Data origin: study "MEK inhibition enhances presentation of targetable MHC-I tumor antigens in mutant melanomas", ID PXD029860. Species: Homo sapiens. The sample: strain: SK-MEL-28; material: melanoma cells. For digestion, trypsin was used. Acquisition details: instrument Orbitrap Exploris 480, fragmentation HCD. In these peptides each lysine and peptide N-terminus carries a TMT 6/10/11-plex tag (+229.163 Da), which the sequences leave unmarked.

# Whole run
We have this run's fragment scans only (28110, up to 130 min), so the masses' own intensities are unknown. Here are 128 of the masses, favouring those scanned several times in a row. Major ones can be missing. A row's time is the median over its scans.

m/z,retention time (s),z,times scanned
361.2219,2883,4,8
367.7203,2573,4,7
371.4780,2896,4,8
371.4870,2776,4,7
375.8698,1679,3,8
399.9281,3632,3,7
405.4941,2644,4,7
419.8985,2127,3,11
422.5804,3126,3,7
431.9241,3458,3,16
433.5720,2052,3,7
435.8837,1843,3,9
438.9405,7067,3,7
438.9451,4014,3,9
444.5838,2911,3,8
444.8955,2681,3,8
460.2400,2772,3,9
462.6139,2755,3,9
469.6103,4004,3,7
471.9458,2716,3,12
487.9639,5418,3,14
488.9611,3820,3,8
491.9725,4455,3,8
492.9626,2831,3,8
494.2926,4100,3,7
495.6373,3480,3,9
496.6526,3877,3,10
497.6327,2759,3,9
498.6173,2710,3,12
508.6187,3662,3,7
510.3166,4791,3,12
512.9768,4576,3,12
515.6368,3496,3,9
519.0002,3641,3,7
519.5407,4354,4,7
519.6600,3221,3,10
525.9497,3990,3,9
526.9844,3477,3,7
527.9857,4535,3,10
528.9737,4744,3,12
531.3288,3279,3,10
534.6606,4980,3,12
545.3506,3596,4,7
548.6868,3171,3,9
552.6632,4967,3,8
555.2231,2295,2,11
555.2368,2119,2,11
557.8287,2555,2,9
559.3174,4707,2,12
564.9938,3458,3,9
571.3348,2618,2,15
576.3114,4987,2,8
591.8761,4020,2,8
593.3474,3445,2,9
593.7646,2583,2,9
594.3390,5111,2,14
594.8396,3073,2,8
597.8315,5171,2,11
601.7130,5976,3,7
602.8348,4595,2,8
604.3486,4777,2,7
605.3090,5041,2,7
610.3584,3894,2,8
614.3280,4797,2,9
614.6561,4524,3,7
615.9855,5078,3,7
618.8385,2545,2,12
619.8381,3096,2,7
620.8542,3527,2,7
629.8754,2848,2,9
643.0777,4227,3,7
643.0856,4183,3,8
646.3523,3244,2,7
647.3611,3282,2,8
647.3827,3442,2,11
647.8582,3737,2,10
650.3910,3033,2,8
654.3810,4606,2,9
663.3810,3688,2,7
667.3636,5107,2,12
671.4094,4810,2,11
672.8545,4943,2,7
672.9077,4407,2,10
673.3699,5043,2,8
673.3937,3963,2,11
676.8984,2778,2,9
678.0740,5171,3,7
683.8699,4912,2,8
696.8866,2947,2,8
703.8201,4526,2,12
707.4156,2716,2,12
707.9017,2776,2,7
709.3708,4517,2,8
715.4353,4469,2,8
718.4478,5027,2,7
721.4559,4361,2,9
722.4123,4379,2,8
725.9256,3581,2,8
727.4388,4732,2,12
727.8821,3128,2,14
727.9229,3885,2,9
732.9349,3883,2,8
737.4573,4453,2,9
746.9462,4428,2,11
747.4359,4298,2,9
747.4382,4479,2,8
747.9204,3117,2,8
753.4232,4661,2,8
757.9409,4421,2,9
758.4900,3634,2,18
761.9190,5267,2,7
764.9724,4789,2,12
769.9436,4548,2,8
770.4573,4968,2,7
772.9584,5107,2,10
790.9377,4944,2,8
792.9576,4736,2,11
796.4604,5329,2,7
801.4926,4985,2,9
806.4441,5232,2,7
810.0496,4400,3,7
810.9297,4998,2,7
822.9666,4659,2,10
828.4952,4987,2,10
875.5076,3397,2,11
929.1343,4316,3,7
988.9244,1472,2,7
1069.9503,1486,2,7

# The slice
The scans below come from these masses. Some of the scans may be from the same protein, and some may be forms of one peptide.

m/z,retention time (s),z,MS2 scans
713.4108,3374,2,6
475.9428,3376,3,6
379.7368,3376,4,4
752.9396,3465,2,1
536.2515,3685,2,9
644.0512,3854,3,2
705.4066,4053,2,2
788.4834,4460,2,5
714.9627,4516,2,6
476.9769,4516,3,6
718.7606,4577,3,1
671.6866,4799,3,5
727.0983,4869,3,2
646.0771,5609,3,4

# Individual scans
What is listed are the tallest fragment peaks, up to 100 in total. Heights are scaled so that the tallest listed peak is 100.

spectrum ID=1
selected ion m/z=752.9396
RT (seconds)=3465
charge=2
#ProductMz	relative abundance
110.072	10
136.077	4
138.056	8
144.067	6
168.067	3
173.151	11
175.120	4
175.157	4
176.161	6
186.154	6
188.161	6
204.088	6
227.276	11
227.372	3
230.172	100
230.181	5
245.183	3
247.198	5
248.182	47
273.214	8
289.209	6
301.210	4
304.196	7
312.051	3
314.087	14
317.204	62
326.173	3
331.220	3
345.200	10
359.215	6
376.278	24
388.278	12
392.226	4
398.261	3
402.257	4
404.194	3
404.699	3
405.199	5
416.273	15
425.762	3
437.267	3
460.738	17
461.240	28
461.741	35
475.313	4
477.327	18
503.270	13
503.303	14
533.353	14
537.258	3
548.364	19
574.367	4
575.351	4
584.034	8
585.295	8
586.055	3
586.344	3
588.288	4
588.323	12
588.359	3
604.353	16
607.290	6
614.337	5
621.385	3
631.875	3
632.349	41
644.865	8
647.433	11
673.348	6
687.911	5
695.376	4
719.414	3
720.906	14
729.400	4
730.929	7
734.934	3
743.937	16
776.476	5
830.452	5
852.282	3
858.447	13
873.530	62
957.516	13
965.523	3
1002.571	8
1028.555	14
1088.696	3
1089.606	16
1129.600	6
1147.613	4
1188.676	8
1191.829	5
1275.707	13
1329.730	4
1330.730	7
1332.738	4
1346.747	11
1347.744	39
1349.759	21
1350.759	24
Suggested sequence: SVSEPEVATK [very high]
Source protein: DNA ligase 1 (LIG1, P18858)
What each peak is: 230.17 is intact tag; 289.21 is a1+; 317.20 is b1+; 326.17 is int. PEV; 376.28 is y1+; 388.28 is a2+; 398.26 is b2-H2O+; 416.27 is b2+; 437.27 is y6++; 475.31 is a3+; 477.33 is y2+; 503.30 is b3+; 548.36 is y3+; 604.35 is a4+; 614.34 is b4-H2O+; 632.35 is b4+; 647.43 is y4+; 729.40 is b5+; 743.94 is precursor-H2O++; 776.48 is y5+; 830.45 is a6+; 858.45 is b6+; 873.53 is y6+; 957.52 is b7+; 1002.57 is y7+; 1028.56 is b8+; 1089.61 is y8+; 1129.60 is b9+; 1188.68 is y9+

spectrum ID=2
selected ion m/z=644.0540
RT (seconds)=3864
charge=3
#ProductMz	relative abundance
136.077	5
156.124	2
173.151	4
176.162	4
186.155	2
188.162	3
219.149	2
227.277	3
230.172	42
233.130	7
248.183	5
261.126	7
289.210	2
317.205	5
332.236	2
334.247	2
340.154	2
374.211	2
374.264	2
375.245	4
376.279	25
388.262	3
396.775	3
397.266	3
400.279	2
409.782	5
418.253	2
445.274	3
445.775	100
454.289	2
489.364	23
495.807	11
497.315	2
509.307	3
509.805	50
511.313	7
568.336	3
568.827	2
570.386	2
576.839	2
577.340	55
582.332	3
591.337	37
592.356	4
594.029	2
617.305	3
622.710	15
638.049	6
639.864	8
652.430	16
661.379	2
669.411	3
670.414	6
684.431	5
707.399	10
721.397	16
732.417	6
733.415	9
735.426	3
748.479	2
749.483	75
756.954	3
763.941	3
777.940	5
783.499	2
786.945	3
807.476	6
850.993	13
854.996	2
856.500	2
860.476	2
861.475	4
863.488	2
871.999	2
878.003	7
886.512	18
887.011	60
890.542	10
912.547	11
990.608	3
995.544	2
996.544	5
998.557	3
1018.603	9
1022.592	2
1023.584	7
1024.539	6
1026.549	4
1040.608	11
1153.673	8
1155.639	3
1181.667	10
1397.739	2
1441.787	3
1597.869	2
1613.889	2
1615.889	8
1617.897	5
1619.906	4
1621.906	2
Suggested sequence: STKDQYPYLK [very high]
Source protein: Perilipin-2 (PLIN2, Q99541)
What each peak is: 136.08 is Y immonium; 230.17 is intact tag; 233.13 is int. YP-CO; 261.13 is int. YP; 289.21 is a1+; 317.21 is b1+; 374.21 is int. PYL; 375.25 is y4++; 376.28 is y1+; 388.26 is b3++; 418.25 is b2+; 445.78 is b4++; 489.36 is y2+; 509.81 is b5++; 582.33 is b6-H2O++; 591.34 is b6++; 638.05 is precursor-H2O+++; 639.86 is b7++; 652.43 is y3+; 721.40 is b8++; 749.48 is y4+; 756.95 is y8++; 777.94 is b9++; 807.48 is y9++; 890.54 is b4+; 912.55 is y5+; 990.61 is a5+; 1018.60 is b5+; 1023.58 is y6-NH3+; 1040.61 is y6+; 1153.67 is a6+; 1155.64 is y7+; 1181.67 is b6+; 1441.79 is b8+

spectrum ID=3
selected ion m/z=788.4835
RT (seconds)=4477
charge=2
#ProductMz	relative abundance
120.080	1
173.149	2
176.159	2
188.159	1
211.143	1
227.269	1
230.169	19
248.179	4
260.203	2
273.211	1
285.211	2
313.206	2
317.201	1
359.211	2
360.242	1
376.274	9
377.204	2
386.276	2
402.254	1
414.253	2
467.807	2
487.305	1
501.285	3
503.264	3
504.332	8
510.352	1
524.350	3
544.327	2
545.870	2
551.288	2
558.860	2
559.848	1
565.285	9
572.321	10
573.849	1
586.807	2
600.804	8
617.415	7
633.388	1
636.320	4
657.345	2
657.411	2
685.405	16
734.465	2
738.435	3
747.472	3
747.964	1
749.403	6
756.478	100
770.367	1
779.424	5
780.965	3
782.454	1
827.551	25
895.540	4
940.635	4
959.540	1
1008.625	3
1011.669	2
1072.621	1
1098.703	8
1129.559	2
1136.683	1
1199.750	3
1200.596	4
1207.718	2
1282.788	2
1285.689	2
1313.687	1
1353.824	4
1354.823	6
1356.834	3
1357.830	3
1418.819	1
Suggested sequence: M[+15.9949]TSALPIIQK [very high]
Source protein: Perilipin-2 (PLIN2, Q99541)
What each peak is: 230.17 is intact tag; 376.27 is y1+; 377.20 is b1+; 414.25 is b2-CH4SO+; 487.31 is y2-NH3+; 501.29 is b3-CH4SO+; 504.33 is y2+; 565.29 is b3+; 572.32 is b4-CH4SO+; 617.42 is y3+; 636.32 is b4+; 685.41 is b5-CH4SO+; 749.40 is b5+; 756.48 is precursor-CH4SO++; 782.45 is b6-CH4SO+; 827.55 is y5+; 895.54 is b7-CH4SO+; 940.64 is y6+; 959.54 is b7+; 1008.63 is b8-CH4SO+; 1011.67 is y7+; 1072.62 is b8+; 1098.70 is y8+; 1136.68 is b9-CH4SO+; 1199.75 is y9+

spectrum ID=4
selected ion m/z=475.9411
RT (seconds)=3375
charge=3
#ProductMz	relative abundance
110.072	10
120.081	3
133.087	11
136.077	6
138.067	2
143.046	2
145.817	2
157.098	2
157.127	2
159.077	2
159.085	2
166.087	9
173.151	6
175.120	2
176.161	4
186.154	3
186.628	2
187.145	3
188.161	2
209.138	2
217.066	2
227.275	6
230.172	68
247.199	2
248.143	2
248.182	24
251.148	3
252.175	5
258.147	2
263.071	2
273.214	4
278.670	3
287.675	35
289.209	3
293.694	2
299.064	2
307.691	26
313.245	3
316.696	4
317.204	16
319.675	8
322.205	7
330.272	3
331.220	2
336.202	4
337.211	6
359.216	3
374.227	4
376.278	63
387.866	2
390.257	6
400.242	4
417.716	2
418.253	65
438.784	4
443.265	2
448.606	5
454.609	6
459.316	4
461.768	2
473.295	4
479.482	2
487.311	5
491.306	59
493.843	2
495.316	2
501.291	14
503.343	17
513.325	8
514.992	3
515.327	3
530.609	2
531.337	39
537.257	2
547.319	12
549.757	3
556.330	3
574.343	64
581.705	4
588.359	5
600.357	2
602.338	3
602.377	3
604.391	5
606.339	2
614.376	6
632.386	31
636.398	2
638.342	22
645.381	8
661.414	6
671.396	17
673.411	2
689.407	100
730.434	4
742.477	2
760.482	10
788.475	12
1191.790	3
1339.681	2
Suggested sequence: STITGVM[+15.9949]DK [very high]
Source protein: Perilipin-2 (PLIN2, Q99541)
What each peak is: 157.10 is int. GV; 159.08 is int. TG; 230.17 is intact tag; 258.15 is int. TGV; 263.07 is int. M[+15.9949]D; 287.68 is y3-CH4SO++; 289.21 is a1+; 317.20 is b1+; 319.68 is y3++; 376.28 is y1+; 390.26 is a2+; 400.24 is b2-H2O+; 418.25 is b2+; 454.61 is precursor-CH4SO+++; 473.30 is y2-H2O+; 491.31 is y2+; 503.34 is a3+; 513.33 is b3-H2O+; 531.34 is b3+; 574.34 is y3-CH4SO+; 604.39 is a4+; 614.38 is b4-H2O+; 632.39 is b4+; 638.34 is y3+; 661.41 is a5+; 671.40 is b5-H2O+; 673.41 is y4-CH4SO+; 689.41 is b5+; 730.43 is y5-CH4SO+; 760.48 is a6+; 788.48 is b6+

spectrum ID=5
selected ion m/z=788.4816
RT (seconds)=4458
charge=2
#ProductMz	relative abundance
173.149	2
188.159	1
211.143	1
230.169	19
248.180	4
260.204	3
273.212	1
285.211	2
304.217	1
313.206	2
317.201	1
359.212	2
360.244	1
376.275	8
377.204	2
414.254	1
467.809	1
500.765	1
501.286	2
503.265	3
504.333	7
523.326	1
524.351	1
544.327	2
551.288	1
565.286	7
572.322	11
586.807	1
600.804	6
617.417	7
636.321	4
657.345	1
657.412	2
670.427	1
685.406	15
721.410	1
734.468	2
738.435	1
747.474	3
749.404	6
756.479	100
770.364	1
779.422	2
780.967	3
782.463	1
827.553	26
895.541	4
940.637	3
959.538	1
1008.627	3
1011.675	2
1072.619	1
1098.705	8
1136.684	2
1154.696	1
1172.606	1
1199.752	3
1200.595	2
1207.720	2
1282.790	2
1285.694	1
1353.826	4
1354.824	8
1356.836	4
Same precursor as scan 3 and at about the same time. Recurring here: scan 3's y1+, y2+, y3+, y5+, y6+, y7+, y8+ and y9+.
Suggested sequence: M[+15.9949]TSALPIIQK [very high]
Source protein: Perilipin-2 (PLIN2, Q99541)
What each peak is: 230.17 is intact tag; 376.28 is y1+; 377.20 is b1+; 414.25 is b2-CH4SO+; 501.29 is b3-CH4SO+; 504.33 is y2+; 565.29 is b3+; 572.32 is b4-CH4SO+; 617.42 is y3+; 636.32 is b4+; 685.41 is b5-CH4SO+; 721.41 is a5+; 749.40 is b5+; 756.48 is precursor-CH4SO++; 782.46 is b6-CH4SO+; 827.55 is y5+; 895.54 is b7-CH4SO+; 940.64 is y6+; 959.54 is b7+; 1008.63 is b8-CH4SO+; 1011.68 is y7+; 1072.62 is b8+; 1098.71 is y8+; 1136.68 is b9-CH4SO+; 1199.75 is y9+

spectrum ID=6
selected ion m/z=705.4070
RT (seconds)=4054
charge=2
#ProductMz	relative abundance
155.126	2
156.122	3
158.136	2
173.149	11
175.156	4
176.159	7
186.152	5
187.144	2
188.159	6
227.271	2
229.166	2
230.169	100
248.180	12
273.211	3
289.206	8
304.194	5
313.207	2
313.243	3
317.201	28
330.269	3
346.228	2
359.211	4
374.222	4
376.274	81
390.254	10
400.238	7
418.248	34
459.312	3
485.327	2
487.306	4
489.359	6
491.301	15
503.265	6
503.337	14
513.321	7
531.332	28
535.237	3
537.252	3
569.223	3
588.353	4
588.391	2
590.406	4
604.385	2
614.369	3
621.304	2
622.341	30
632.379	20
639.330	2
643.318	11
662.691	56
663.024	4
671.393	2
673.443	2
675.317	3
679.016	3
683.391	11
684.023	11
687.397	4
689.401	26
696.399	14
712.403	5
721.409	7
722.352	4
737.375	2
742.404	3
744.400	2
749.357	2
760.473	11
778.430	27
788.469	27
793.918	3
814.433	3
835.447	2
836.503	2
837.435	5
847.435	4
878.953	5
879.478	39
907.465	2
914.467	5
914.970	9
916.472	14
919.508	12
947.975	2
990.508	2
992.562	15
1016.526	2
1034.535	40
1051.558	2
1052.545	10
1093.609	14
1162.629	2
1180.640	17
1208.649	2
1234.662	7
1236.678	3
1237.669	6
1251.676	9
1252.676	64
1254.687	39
Compared with scan 4, this peptide measures about 16.00 Da lighter. Shared peaks include scan 4's b1+, b2+, b3+, b4+, b5+, b6+, y1+ and y2+. Moved by the same mass: that scan's y3+ to 622.34.
Suggested sequence: STITGVMDK [very high]
Source protein: Perilipin-2 (PLIN2, Q99541)
What each peak is: 230.17 is intact tag; 289.21 is a1+; 317.20 is b1+; 376.27 is y1+; 390.25 is a2+; 400.24 is b2-H2O+; 418.25 is b2+; 491.30 is y2+; 503.34 is a3+; 513.32 is b3-H2O+; 531.33 is b3+; 604.39 is a4+; 614.37 is b4-H2O+; 622.34 is y3+; 632.38 is b4+; 671.39 is b5-H2O+; 689.40 is b5+; 696.40 is precursor-H2O++; 721.41 is y4+; 760.47 is a6+; 778.43 is y5+; 788.47 is b6+; 879.48 is y6+; 919.51 is b7+; 992.56 is y7+; 1016.53 is b8-H2O+; 1034.54 is b8+; 1093.61 is y8+

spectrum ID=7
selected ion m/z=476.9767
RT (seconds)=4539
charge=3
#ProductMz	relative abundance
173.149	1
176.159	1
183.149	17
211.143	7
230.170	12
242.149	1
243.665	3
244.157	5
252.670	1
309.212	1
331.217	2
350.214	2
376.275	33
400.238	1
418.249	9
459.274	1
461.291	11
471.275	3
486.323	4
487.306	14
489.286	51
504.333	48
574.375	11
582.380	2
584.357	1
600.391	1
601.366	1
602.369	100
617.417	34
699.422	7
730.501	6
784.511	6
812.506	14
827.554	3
Against scan 5, the neutral mass is about 147.04 Da lighter. Shared peaks include scan 5's y1+, y2+, y3+ and y5+. Shifted by that mass: that scan's b3+ to 418.25 (b2+ here), b4+ to 489.29 (b3+ here), b5+ to 602.37 (b4+ here), b7+ to 812.51 (b6+ here).
Suggested sequence: TSALPIIQK [very high]
Source protein: Perilipin-2 (PLIN2, Q99541)
What each peak is: 183.15 is int. LP-CO; 211.14 is int. LP; 230.17 is intact tag; 242.15 is int. IQ; 244.16 is y2-NH3++; 252.67 is y2++; 309.21 is y3++; 331.22 is b1+; 376.28 is y1+; 400.24 is b2-H2O+; 418.25 is b2+; 461.29 is a3+; 471.28 is b3-H2O+; 486.32 is y2-H2O+; 487.31 is y2-NH3+; 489.29 is b3+; 504.33 is y2+; 574.38 is a4+; 584.36 is b4-H2O+; 600.39 is y3-NH3+; 602.37 is b4+; 617.42 is y3+; 699.42 is b5+; 730.50 is y4+; 784.51 is a6+; 812.51 is b6+; 827.55 is y5+

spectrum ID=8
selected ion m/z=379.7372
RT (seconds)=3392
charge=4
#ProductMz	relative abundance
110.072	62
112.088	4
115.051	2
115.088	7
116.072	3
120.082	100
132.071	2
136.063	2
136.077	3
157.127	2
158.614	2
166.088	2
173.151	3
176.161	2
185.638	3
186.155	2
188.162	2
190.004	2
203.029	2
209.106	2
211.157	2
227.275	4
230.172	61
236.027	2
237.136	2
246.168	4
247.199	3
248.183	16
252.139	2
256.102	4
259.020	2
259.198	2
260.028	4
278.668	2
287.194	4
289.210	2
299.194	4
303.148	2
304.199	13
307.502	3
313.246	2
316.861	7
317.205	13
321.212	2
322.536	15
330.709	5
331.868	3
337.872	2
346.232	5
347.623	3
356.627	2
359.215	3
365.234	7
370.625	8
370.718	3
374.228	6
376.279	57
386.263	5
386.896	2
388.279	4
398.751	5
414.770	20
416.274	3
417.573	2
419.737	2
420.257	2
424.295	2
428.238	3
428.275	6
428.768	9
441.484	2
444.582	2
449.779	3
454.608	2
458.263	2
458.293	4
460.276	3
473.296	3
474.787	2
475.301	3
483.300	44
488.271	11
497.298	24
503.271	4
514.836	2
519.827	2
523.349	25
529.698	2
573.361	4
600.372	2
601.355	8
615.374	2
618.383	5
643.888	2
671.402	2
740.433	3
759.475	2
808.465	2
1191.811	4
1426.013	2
Suggested sequence: GSNLRVHFK [very high]
Source protein: Large ribosomal subunit protein uL22 (RPL17, P18621)
What each peak is: 110.07 is H immonium; 112.09 is R-NH3 immonium; 120.08 is F immonium; 230.17 is intact tag; 237.14 is int. VH; 259.20 is a1+; 287.19 is b1+; 330.71 is y3++; 331.87 is b7+++; 346.23 is a2+; 370.72 is b5-NH3++; 374.23 is b2+; 376.28 is y1+; 420.26 is b6-NH3++; 428.77 is b6++; 449.78 is y5-NH3++; 458.29 is y5++; 460.28 is a3+; 488.27 is b3+; 497.30 is b7++; 514.84 is y6++; 523.35 is y2+; 573.36 is a4+; 601.36 is b4+; 615.37 is y8++; 740.43 is b5-NH3+; 759.48 is y4+

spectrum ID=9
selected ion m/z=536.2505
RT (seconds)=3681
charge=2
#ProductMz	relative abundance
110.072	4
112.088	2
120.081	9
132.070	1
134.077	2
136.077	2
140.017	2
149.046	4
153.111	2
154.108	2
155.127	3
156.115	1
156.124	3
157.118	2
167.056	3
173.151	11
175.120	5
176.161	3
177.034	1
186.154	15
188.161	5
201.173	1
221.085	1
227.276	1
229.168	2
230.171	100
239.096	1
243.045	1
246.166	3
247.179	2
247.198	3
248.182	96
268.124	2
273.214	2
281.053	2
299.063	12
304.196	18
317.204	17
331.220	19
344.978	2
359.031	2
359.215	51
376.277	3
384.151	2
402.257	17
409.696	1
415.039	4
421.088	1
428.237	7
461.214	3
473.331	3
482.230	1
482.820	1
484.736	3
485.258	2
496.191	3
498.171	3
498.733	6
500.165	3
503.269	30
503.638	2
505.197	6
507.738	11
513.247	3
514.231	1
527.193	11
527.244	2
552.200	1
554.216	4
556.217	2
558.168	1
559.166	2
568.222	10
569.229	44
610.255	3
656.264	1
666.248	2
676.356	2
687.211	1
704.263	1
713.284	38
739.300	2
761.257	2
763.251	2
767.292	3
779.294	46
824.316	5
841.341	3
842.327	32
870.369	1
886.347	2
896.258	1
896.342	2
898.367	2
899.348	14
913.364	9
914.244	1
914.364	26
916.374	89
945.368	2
Suggested sequence: unidentified

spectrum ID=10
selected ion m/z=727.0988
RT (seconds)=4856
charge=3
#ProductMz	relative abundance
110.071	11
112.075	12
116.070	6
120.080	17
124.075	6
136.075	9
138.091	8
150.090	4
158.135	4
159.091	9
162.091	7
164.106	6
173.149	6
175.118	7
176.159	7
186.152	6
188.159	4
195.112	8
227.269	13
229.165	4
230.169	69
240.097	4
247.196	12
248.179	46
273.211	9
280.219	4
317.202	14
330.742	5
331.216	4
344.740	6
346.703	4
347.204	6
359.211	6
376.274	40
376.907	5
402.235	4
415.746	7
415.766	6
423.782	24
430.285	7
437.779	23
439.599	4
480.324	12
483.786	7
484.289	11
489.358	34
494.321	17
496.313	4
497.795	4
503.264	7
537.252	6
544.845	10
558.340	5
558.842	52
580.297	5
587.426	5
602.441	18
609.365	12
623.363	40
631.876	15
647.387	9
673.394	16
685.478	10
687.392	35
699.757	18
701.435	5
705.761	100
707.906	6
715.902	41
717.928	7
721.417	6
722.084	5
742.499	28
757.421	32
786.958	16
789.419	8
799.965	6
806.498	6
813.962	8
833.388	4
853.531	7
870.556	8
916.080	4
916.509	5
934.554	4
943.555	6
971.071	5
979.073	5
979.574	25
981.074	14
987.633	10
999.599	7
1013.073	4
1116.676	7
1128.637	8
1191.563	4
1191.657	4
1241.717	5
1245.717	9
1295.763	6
Suggested sequence: KTWLEEQGM[+15.9949]ILK [very high]
Source protein: DNA ligase 1 (LIG1, P18858)
What each peak is: 159.09 is W immonium; 230.17 is intact tag; 344.74 is b2++; 376.27 is y1+; 437.78 is b3++; 489.36 is y2+; 494.32 is b4++; 558.84 is b5++; 587.43 is b1+; 602.44 is y3+; 623.36 is b6++; 685.48 is y4-CH4SO+; 687.39 is b7++; 705.76 is precursor-CH4SO+++; 715.90 is b8++; 721.42 is precursor-NH3+++; 742.50 is y5-CH4SO+; 789.42 is b9++; 806.50 is y5+; 870.56 is y6-CH4SO+; 934.55 is y6+; 987.63 is b4+; 999.60 is y7-CH4SO+; 1116.68 is b5+; 1128.64 is y8-CH4SO+; 1241.72 is y9-CH4SO+; 1245.72 is b6+

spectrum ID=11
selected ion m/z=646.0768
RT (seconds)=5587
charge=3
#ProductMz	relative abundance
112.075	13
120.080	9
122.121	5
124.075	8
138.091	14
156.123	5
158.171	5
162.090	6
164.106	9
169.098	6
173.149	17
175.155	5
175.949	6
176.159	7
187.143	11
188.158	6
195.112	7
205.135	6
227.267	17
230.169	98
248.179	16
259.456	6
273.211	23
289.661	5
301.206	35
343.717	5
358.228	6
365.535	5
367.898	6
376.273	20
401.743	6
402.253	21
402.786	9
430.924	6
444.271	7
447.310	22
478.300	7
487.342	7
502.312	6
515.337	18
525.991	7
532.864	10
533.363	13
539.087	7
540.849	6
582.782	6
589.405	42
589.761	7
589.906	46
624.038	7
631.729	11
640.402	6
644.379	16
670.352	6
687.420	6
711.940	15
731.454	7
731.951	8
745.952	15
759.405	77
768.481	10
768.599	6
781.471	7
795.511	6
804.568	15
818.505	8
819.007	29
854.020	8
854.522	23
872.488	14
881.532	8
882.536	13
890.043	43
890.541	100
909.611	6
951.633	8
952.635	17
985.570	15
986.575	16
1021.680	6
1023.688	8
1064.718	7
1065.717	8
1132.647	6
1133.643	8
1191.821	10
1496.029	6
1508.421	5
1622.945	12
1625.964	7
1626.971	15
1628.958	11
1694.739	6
Suggested sequence: ATIEDILFKAK [very high]
Source protein: General transcription factor IIH subunit 2-like protein (GTF2H2C, Q6P1K8) (or a close relative)
What each peak is: 120.08 is F immonium; 230.17 is intact tag; 273.21 is a1+; 301.21 is b1+; 376.27 is y1+; 402.25 is b2+; 402.79 is y3++; 447.31 is y2+; 487.34 is a3+; 515.34 is b3+; 532.86 is y5++; 533.36 is y5++ 13C; 589.41 is y6++; 589.91 is y6++ 13C; 640.40 is precursor-NH3+++; 644.38 is b4+; 759.41 is b5+; 804.57 is y3+; 818.51 is y10++; 872.49 is b6+; 951.63 is y4+; 985.57 is b7+; 986.58 is b7+ 13C; 1064.72 is y5+; 1065.72 is y5+ 13C; 1132.65 is b8+; 1133.64 is b8+ 13C

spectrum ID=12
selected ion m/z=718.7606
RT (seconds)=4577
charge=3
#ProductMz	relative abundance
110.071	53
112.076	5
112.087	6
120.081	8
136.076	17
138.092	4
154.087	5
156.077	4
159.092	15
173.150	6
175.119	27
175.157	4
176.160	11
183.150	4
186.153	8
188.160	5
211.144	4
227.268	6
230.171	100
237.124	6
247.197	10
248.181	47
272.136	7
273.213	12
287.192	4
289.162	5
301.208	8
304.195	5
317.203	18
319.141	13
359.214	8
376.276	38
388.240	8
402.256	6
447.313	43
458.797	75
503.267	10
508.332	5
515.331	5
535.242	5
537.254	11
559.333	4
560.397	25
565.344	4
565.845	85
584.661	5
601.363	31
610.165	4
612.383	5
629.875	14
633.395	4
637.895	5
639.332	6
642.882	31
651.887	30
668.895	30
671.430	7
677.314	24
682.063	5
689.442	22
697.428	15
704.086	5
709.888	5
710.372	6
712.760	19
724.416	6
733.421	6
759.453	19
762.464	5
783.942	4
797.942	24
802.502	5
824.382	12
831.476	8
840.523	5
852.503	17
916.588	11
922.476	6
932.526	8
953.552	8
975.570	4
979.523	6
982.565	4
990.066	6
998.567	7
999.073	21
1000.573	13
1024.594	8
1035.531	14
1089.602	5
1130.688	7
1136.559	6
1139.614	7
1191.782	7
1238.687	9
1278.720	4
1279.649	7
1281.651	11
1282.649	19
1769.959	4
Suggested sequence: KTLDVDATYEIAK [very high]
Source protein: DNA ligase 1 (LIG1, P18858)
What each peak is: 136.08 is Y immonium; 230.17 is intact tag; 376.28 is y1+; 447.31 is y2+; 458.80 is b4++; 508.33 is b5++; 560.40 is y3+; 565.85 is b6++; 601.36 is b7++; 642.88 is b8-H2O++; 651.89 is b8++; 671.43 is y4-H2O+; 689.44 is y4+; 712.76 is precursor-H2O+++; 724.42 is b9-H2O++; 733.42 is b9++; 797.94 is b10++; 852.50 is y5+; 916.59 is b4+; 953.55 is y6+; 1024.59 is y7+; 1130.69 is b6+; 1139.61 is y8+; 1238.69 is y9+

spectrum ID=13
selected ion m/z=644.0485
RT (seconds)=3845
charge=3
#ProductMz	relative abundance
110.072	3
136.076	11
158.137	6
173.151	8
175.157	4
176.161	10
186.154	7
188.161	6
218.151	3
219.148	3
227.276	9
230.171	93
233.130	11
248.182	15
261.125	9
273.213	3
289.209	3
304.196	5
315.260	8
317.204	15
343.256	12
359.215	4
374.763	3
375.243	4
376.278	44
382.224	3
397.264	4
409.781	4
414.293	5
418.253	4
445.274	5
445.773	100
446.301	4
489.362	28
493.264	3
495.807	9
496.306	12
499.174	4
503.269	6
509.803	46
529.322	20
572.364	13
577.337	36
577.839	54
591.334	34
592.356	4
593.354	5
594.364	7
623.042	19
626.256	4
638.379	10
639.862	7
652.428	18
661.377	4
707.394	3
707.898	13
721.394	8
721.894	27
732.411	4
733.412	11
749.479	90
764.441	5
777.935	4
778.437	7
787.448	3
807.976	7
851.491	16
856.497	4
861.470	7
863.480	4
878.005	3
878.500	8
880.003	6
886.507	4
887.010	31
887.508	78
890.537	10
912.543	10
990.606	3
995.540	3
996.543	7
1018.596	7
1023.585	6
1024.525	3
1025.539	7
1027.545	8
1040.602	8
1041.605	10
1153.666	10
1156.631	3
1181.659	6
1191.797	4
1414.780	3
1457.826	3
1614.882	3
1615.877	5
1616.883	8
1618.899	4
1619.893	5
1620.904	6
The same precursor as scan 2 and at about the same time. Recurring here: that scan's b9++, y1+, y2+, y3+, y4+, y4++, y5+ and y6+.
Suggested sequence: STKDQYPYLK [very high]
Source protein: Perilipin-2 (PLIN2, Q99541)
What each peak is: 136.08 is Y immonium; 230.17 is intact tag; 289.21 is a1+; 317.20 is b1+; 375.24 is y4++; 376.28 is y1+; 418.25 is b2+; 445.77 is b4++; 489.36 is y2+; 509.80 is b5++; 591.33 is b6++; 638.38 is precursor-NH3+++; 639.86 is b7++; 652.43 is y3+; 721.39 is b8++; 749.48 is y4+; 777.94 is b9++; 778.44 is b9++ 13C; 890.54 is b4+; 912.54 is y5+; 990.61 is a5+; 1018.60 is b5+; 1023.59 is y6-NH3+; 1040.60 is y6+; 1041.61 is y6+ 13C; 1153.67 is a6+; 1181.66 is b6+

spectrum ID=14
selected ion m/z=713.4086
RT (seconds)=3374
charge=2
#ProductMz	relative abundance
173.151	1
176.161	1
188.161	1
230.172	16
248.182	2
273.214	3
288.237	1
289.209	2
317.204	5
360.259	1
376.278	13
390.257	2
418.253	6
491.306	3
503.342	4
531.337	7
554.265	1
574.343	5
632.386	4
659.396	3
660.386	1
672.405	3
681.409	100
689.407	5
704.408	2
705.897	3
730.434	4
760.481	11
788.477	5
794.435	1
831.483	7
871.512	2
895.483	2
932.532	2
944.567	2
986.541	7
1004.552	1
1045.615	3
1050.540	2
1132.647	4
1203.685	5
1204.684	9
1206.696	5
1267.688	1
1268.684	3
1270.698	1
The same neutral mass as scan 4, at another charge and at about the same time. The peaks in common include that scan's b1+, b2+, b3+, b4+, b5+, b6+, y1+ and y2+.
Suggested sequence: STITGVM[+15.9949]DK [very high]
Source protein: Perilipin-2 (PLIN2, Q99541)
What each peak is: 230.17 is intact tag; 289.21 is a1+; 317.20 is b1+; 376.28 is y1+; 390.26 is a2+; 418.25 is b2+; 491.31 is y2+; 503.34 is a3+; 531.34 is b3+; 574.34 is y3-CH4SO+; 632.39 is b4+; 681.41 is precursor-CH4SO++; 689.41 is b5+; 704.41 is precursor-H2O++; 730.43 is y5-CH4SO+; 760.48 is a6+; 788.48 is b6+; 794.44 is y5+; 831.48 is y6-CH4SO+; 871.51 is b7-CH4SO+; 895.48 is y6+; 944.57 is y7-CH4SO+; 986.54 is b8-CH4SO+; 1045.62 is y8-CH4SO+; 1050.54 is b8+

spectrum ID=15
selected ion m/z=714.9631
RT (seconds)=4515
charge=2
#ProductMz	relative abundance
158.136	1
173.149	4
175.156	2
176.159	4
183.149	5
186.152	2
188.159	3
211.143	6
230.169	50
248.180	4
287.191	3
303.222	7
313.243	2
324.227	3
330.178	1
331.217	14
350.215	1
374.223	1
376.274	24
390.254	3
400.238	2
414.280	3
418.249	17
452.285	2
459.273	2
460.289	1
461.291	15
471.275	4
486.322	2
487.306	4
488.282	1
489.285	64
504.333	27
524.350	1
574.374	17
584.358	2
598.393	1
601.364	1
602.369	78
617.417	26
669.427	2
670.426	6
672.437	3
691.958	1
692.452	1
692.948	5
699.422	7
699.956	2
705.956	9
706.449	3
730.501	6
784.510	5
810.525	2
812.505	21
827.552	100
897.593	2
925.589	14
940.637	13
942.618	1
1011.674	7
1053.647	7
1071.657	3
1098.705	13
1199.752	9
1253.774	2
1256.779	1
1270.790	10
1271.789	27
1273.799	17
Same neutral mass as scan 7, in a different charge state and at about the same time. Recurring here: scan 7's b4+, b5+, b6+, y1+, y2+, y3+, y4+ and y5+.
Suggested sequence: TSALPIIQK [very high]
Source protein: Perilipin-2 (PLIN2, Q99541)
What each peak is: 183.15 is int. LP-CO; 211.14 is int. LP; 230.17 is intact tag; 303.22 is a1+; 324.23 is int. LPI; 331.22 is b1+; 376.27 is y1+; 390.25 is a2+; 400.24 is b2-H2O+; 414.28 is y5++; 418.25 is b2+; 452.29 is int. PIIQ; 461.29 is a3+; 471.28 is b3-H2O+; 486.32 is y2-H2O+; 487.31 is y2-NH3+; 489.29 is b3+; 504.33 is y2+; 574.37 is a4+; 584.36 is b4-H2O+; 602.37 is b4+; 617.42 is y3+; 699.42 is b5+; 705.96 is precursor-H2O++; 706.45 is precursor-NH3++; 730.50 is y4+; 784.51 is a6+; 810.53 is y5-NH3+; 812.51 is b6+; 827.55 is y5+; 897.59 is a7+; 925.59 is b7+; 940.64 is y6+; 1011.67 is y7+; 1053.65 is b8+; 1098.71 is y8+

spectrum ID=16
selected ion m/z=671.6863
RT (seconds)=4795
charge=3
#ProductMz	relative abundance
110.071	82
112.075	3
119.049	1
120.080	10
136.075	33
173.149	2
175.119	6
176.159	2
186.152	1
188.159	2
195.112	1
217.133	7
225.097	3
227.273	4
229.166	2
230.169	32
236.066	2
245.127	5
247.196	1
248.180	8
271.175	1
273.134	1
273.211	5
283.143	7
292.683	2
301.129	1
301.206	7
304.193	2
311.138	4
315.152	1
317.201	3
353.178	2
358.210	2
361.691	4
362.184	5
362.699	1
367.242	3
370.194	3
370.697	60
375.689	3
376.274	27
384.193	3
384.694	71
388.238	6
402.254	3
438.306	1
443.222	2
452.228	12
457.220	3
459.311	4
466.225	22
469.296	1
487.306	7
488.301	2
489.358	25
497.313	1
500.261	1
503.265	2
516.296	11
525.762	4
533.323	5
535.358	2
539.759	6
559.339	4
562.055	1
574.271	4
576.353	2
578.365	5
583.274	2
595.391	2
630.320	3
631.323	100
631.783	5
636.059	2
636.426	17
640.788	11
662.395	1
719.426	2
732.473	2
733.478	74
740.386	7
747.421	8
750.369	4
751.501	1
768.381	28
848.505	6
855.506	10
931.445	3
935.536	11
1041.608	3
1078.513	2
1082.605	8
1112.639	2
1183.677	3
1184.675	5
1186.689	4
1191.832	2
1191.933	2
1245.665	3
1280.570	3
Suggested sequence: not identified

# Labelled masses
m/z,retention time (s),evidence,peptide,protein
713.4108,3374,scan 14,STITGVM[+15.9949]DK,PLIN2
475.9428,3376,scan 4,STITGVM[+15.9949]DK,PLIN2
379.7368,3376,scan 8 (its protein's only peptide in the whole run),GSNLRVHFK,RPL17 (rests on one peptide)
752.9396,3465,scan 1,SVSEPEVATK,LIG1
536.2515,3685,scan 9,unlabelled,-
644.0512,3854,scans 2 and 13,STKDQYPYLK,PLIN2
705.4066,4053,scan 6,STITGVMDK,PLIN2
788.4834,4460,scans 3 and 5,M[+15.9949]TSALPIIQK,PLIN2
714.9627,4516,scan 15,TSALPIIQK,PLIN2
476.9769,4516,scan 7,TSALPIIQK,PLIN2
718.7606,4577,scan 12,KTLDVDATYEIAK,LIG1
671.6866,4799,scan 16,unlabelled,-
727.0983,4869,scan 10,KTWLEEQGM[+15.9949]ILK,LIG1
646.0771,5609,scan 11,ATIEDILFKAK,GTF2H2C (or a close relative)

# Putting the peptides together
- Scans 1, 10 and 12: 3 peptides of DNA ligase 1 (LIG1, P18858). These scans cover residues 199-208, 493-504 and 725-737 of its 919 residues.
- Scans 2, 3, 4, 5, 6, 7, 13, 14 and 15: 4 peptides of Perilipin-2 (PLIN2, Q99541). These scans cover residues 35-44, 62-71 and 132-140 of its 437 residues.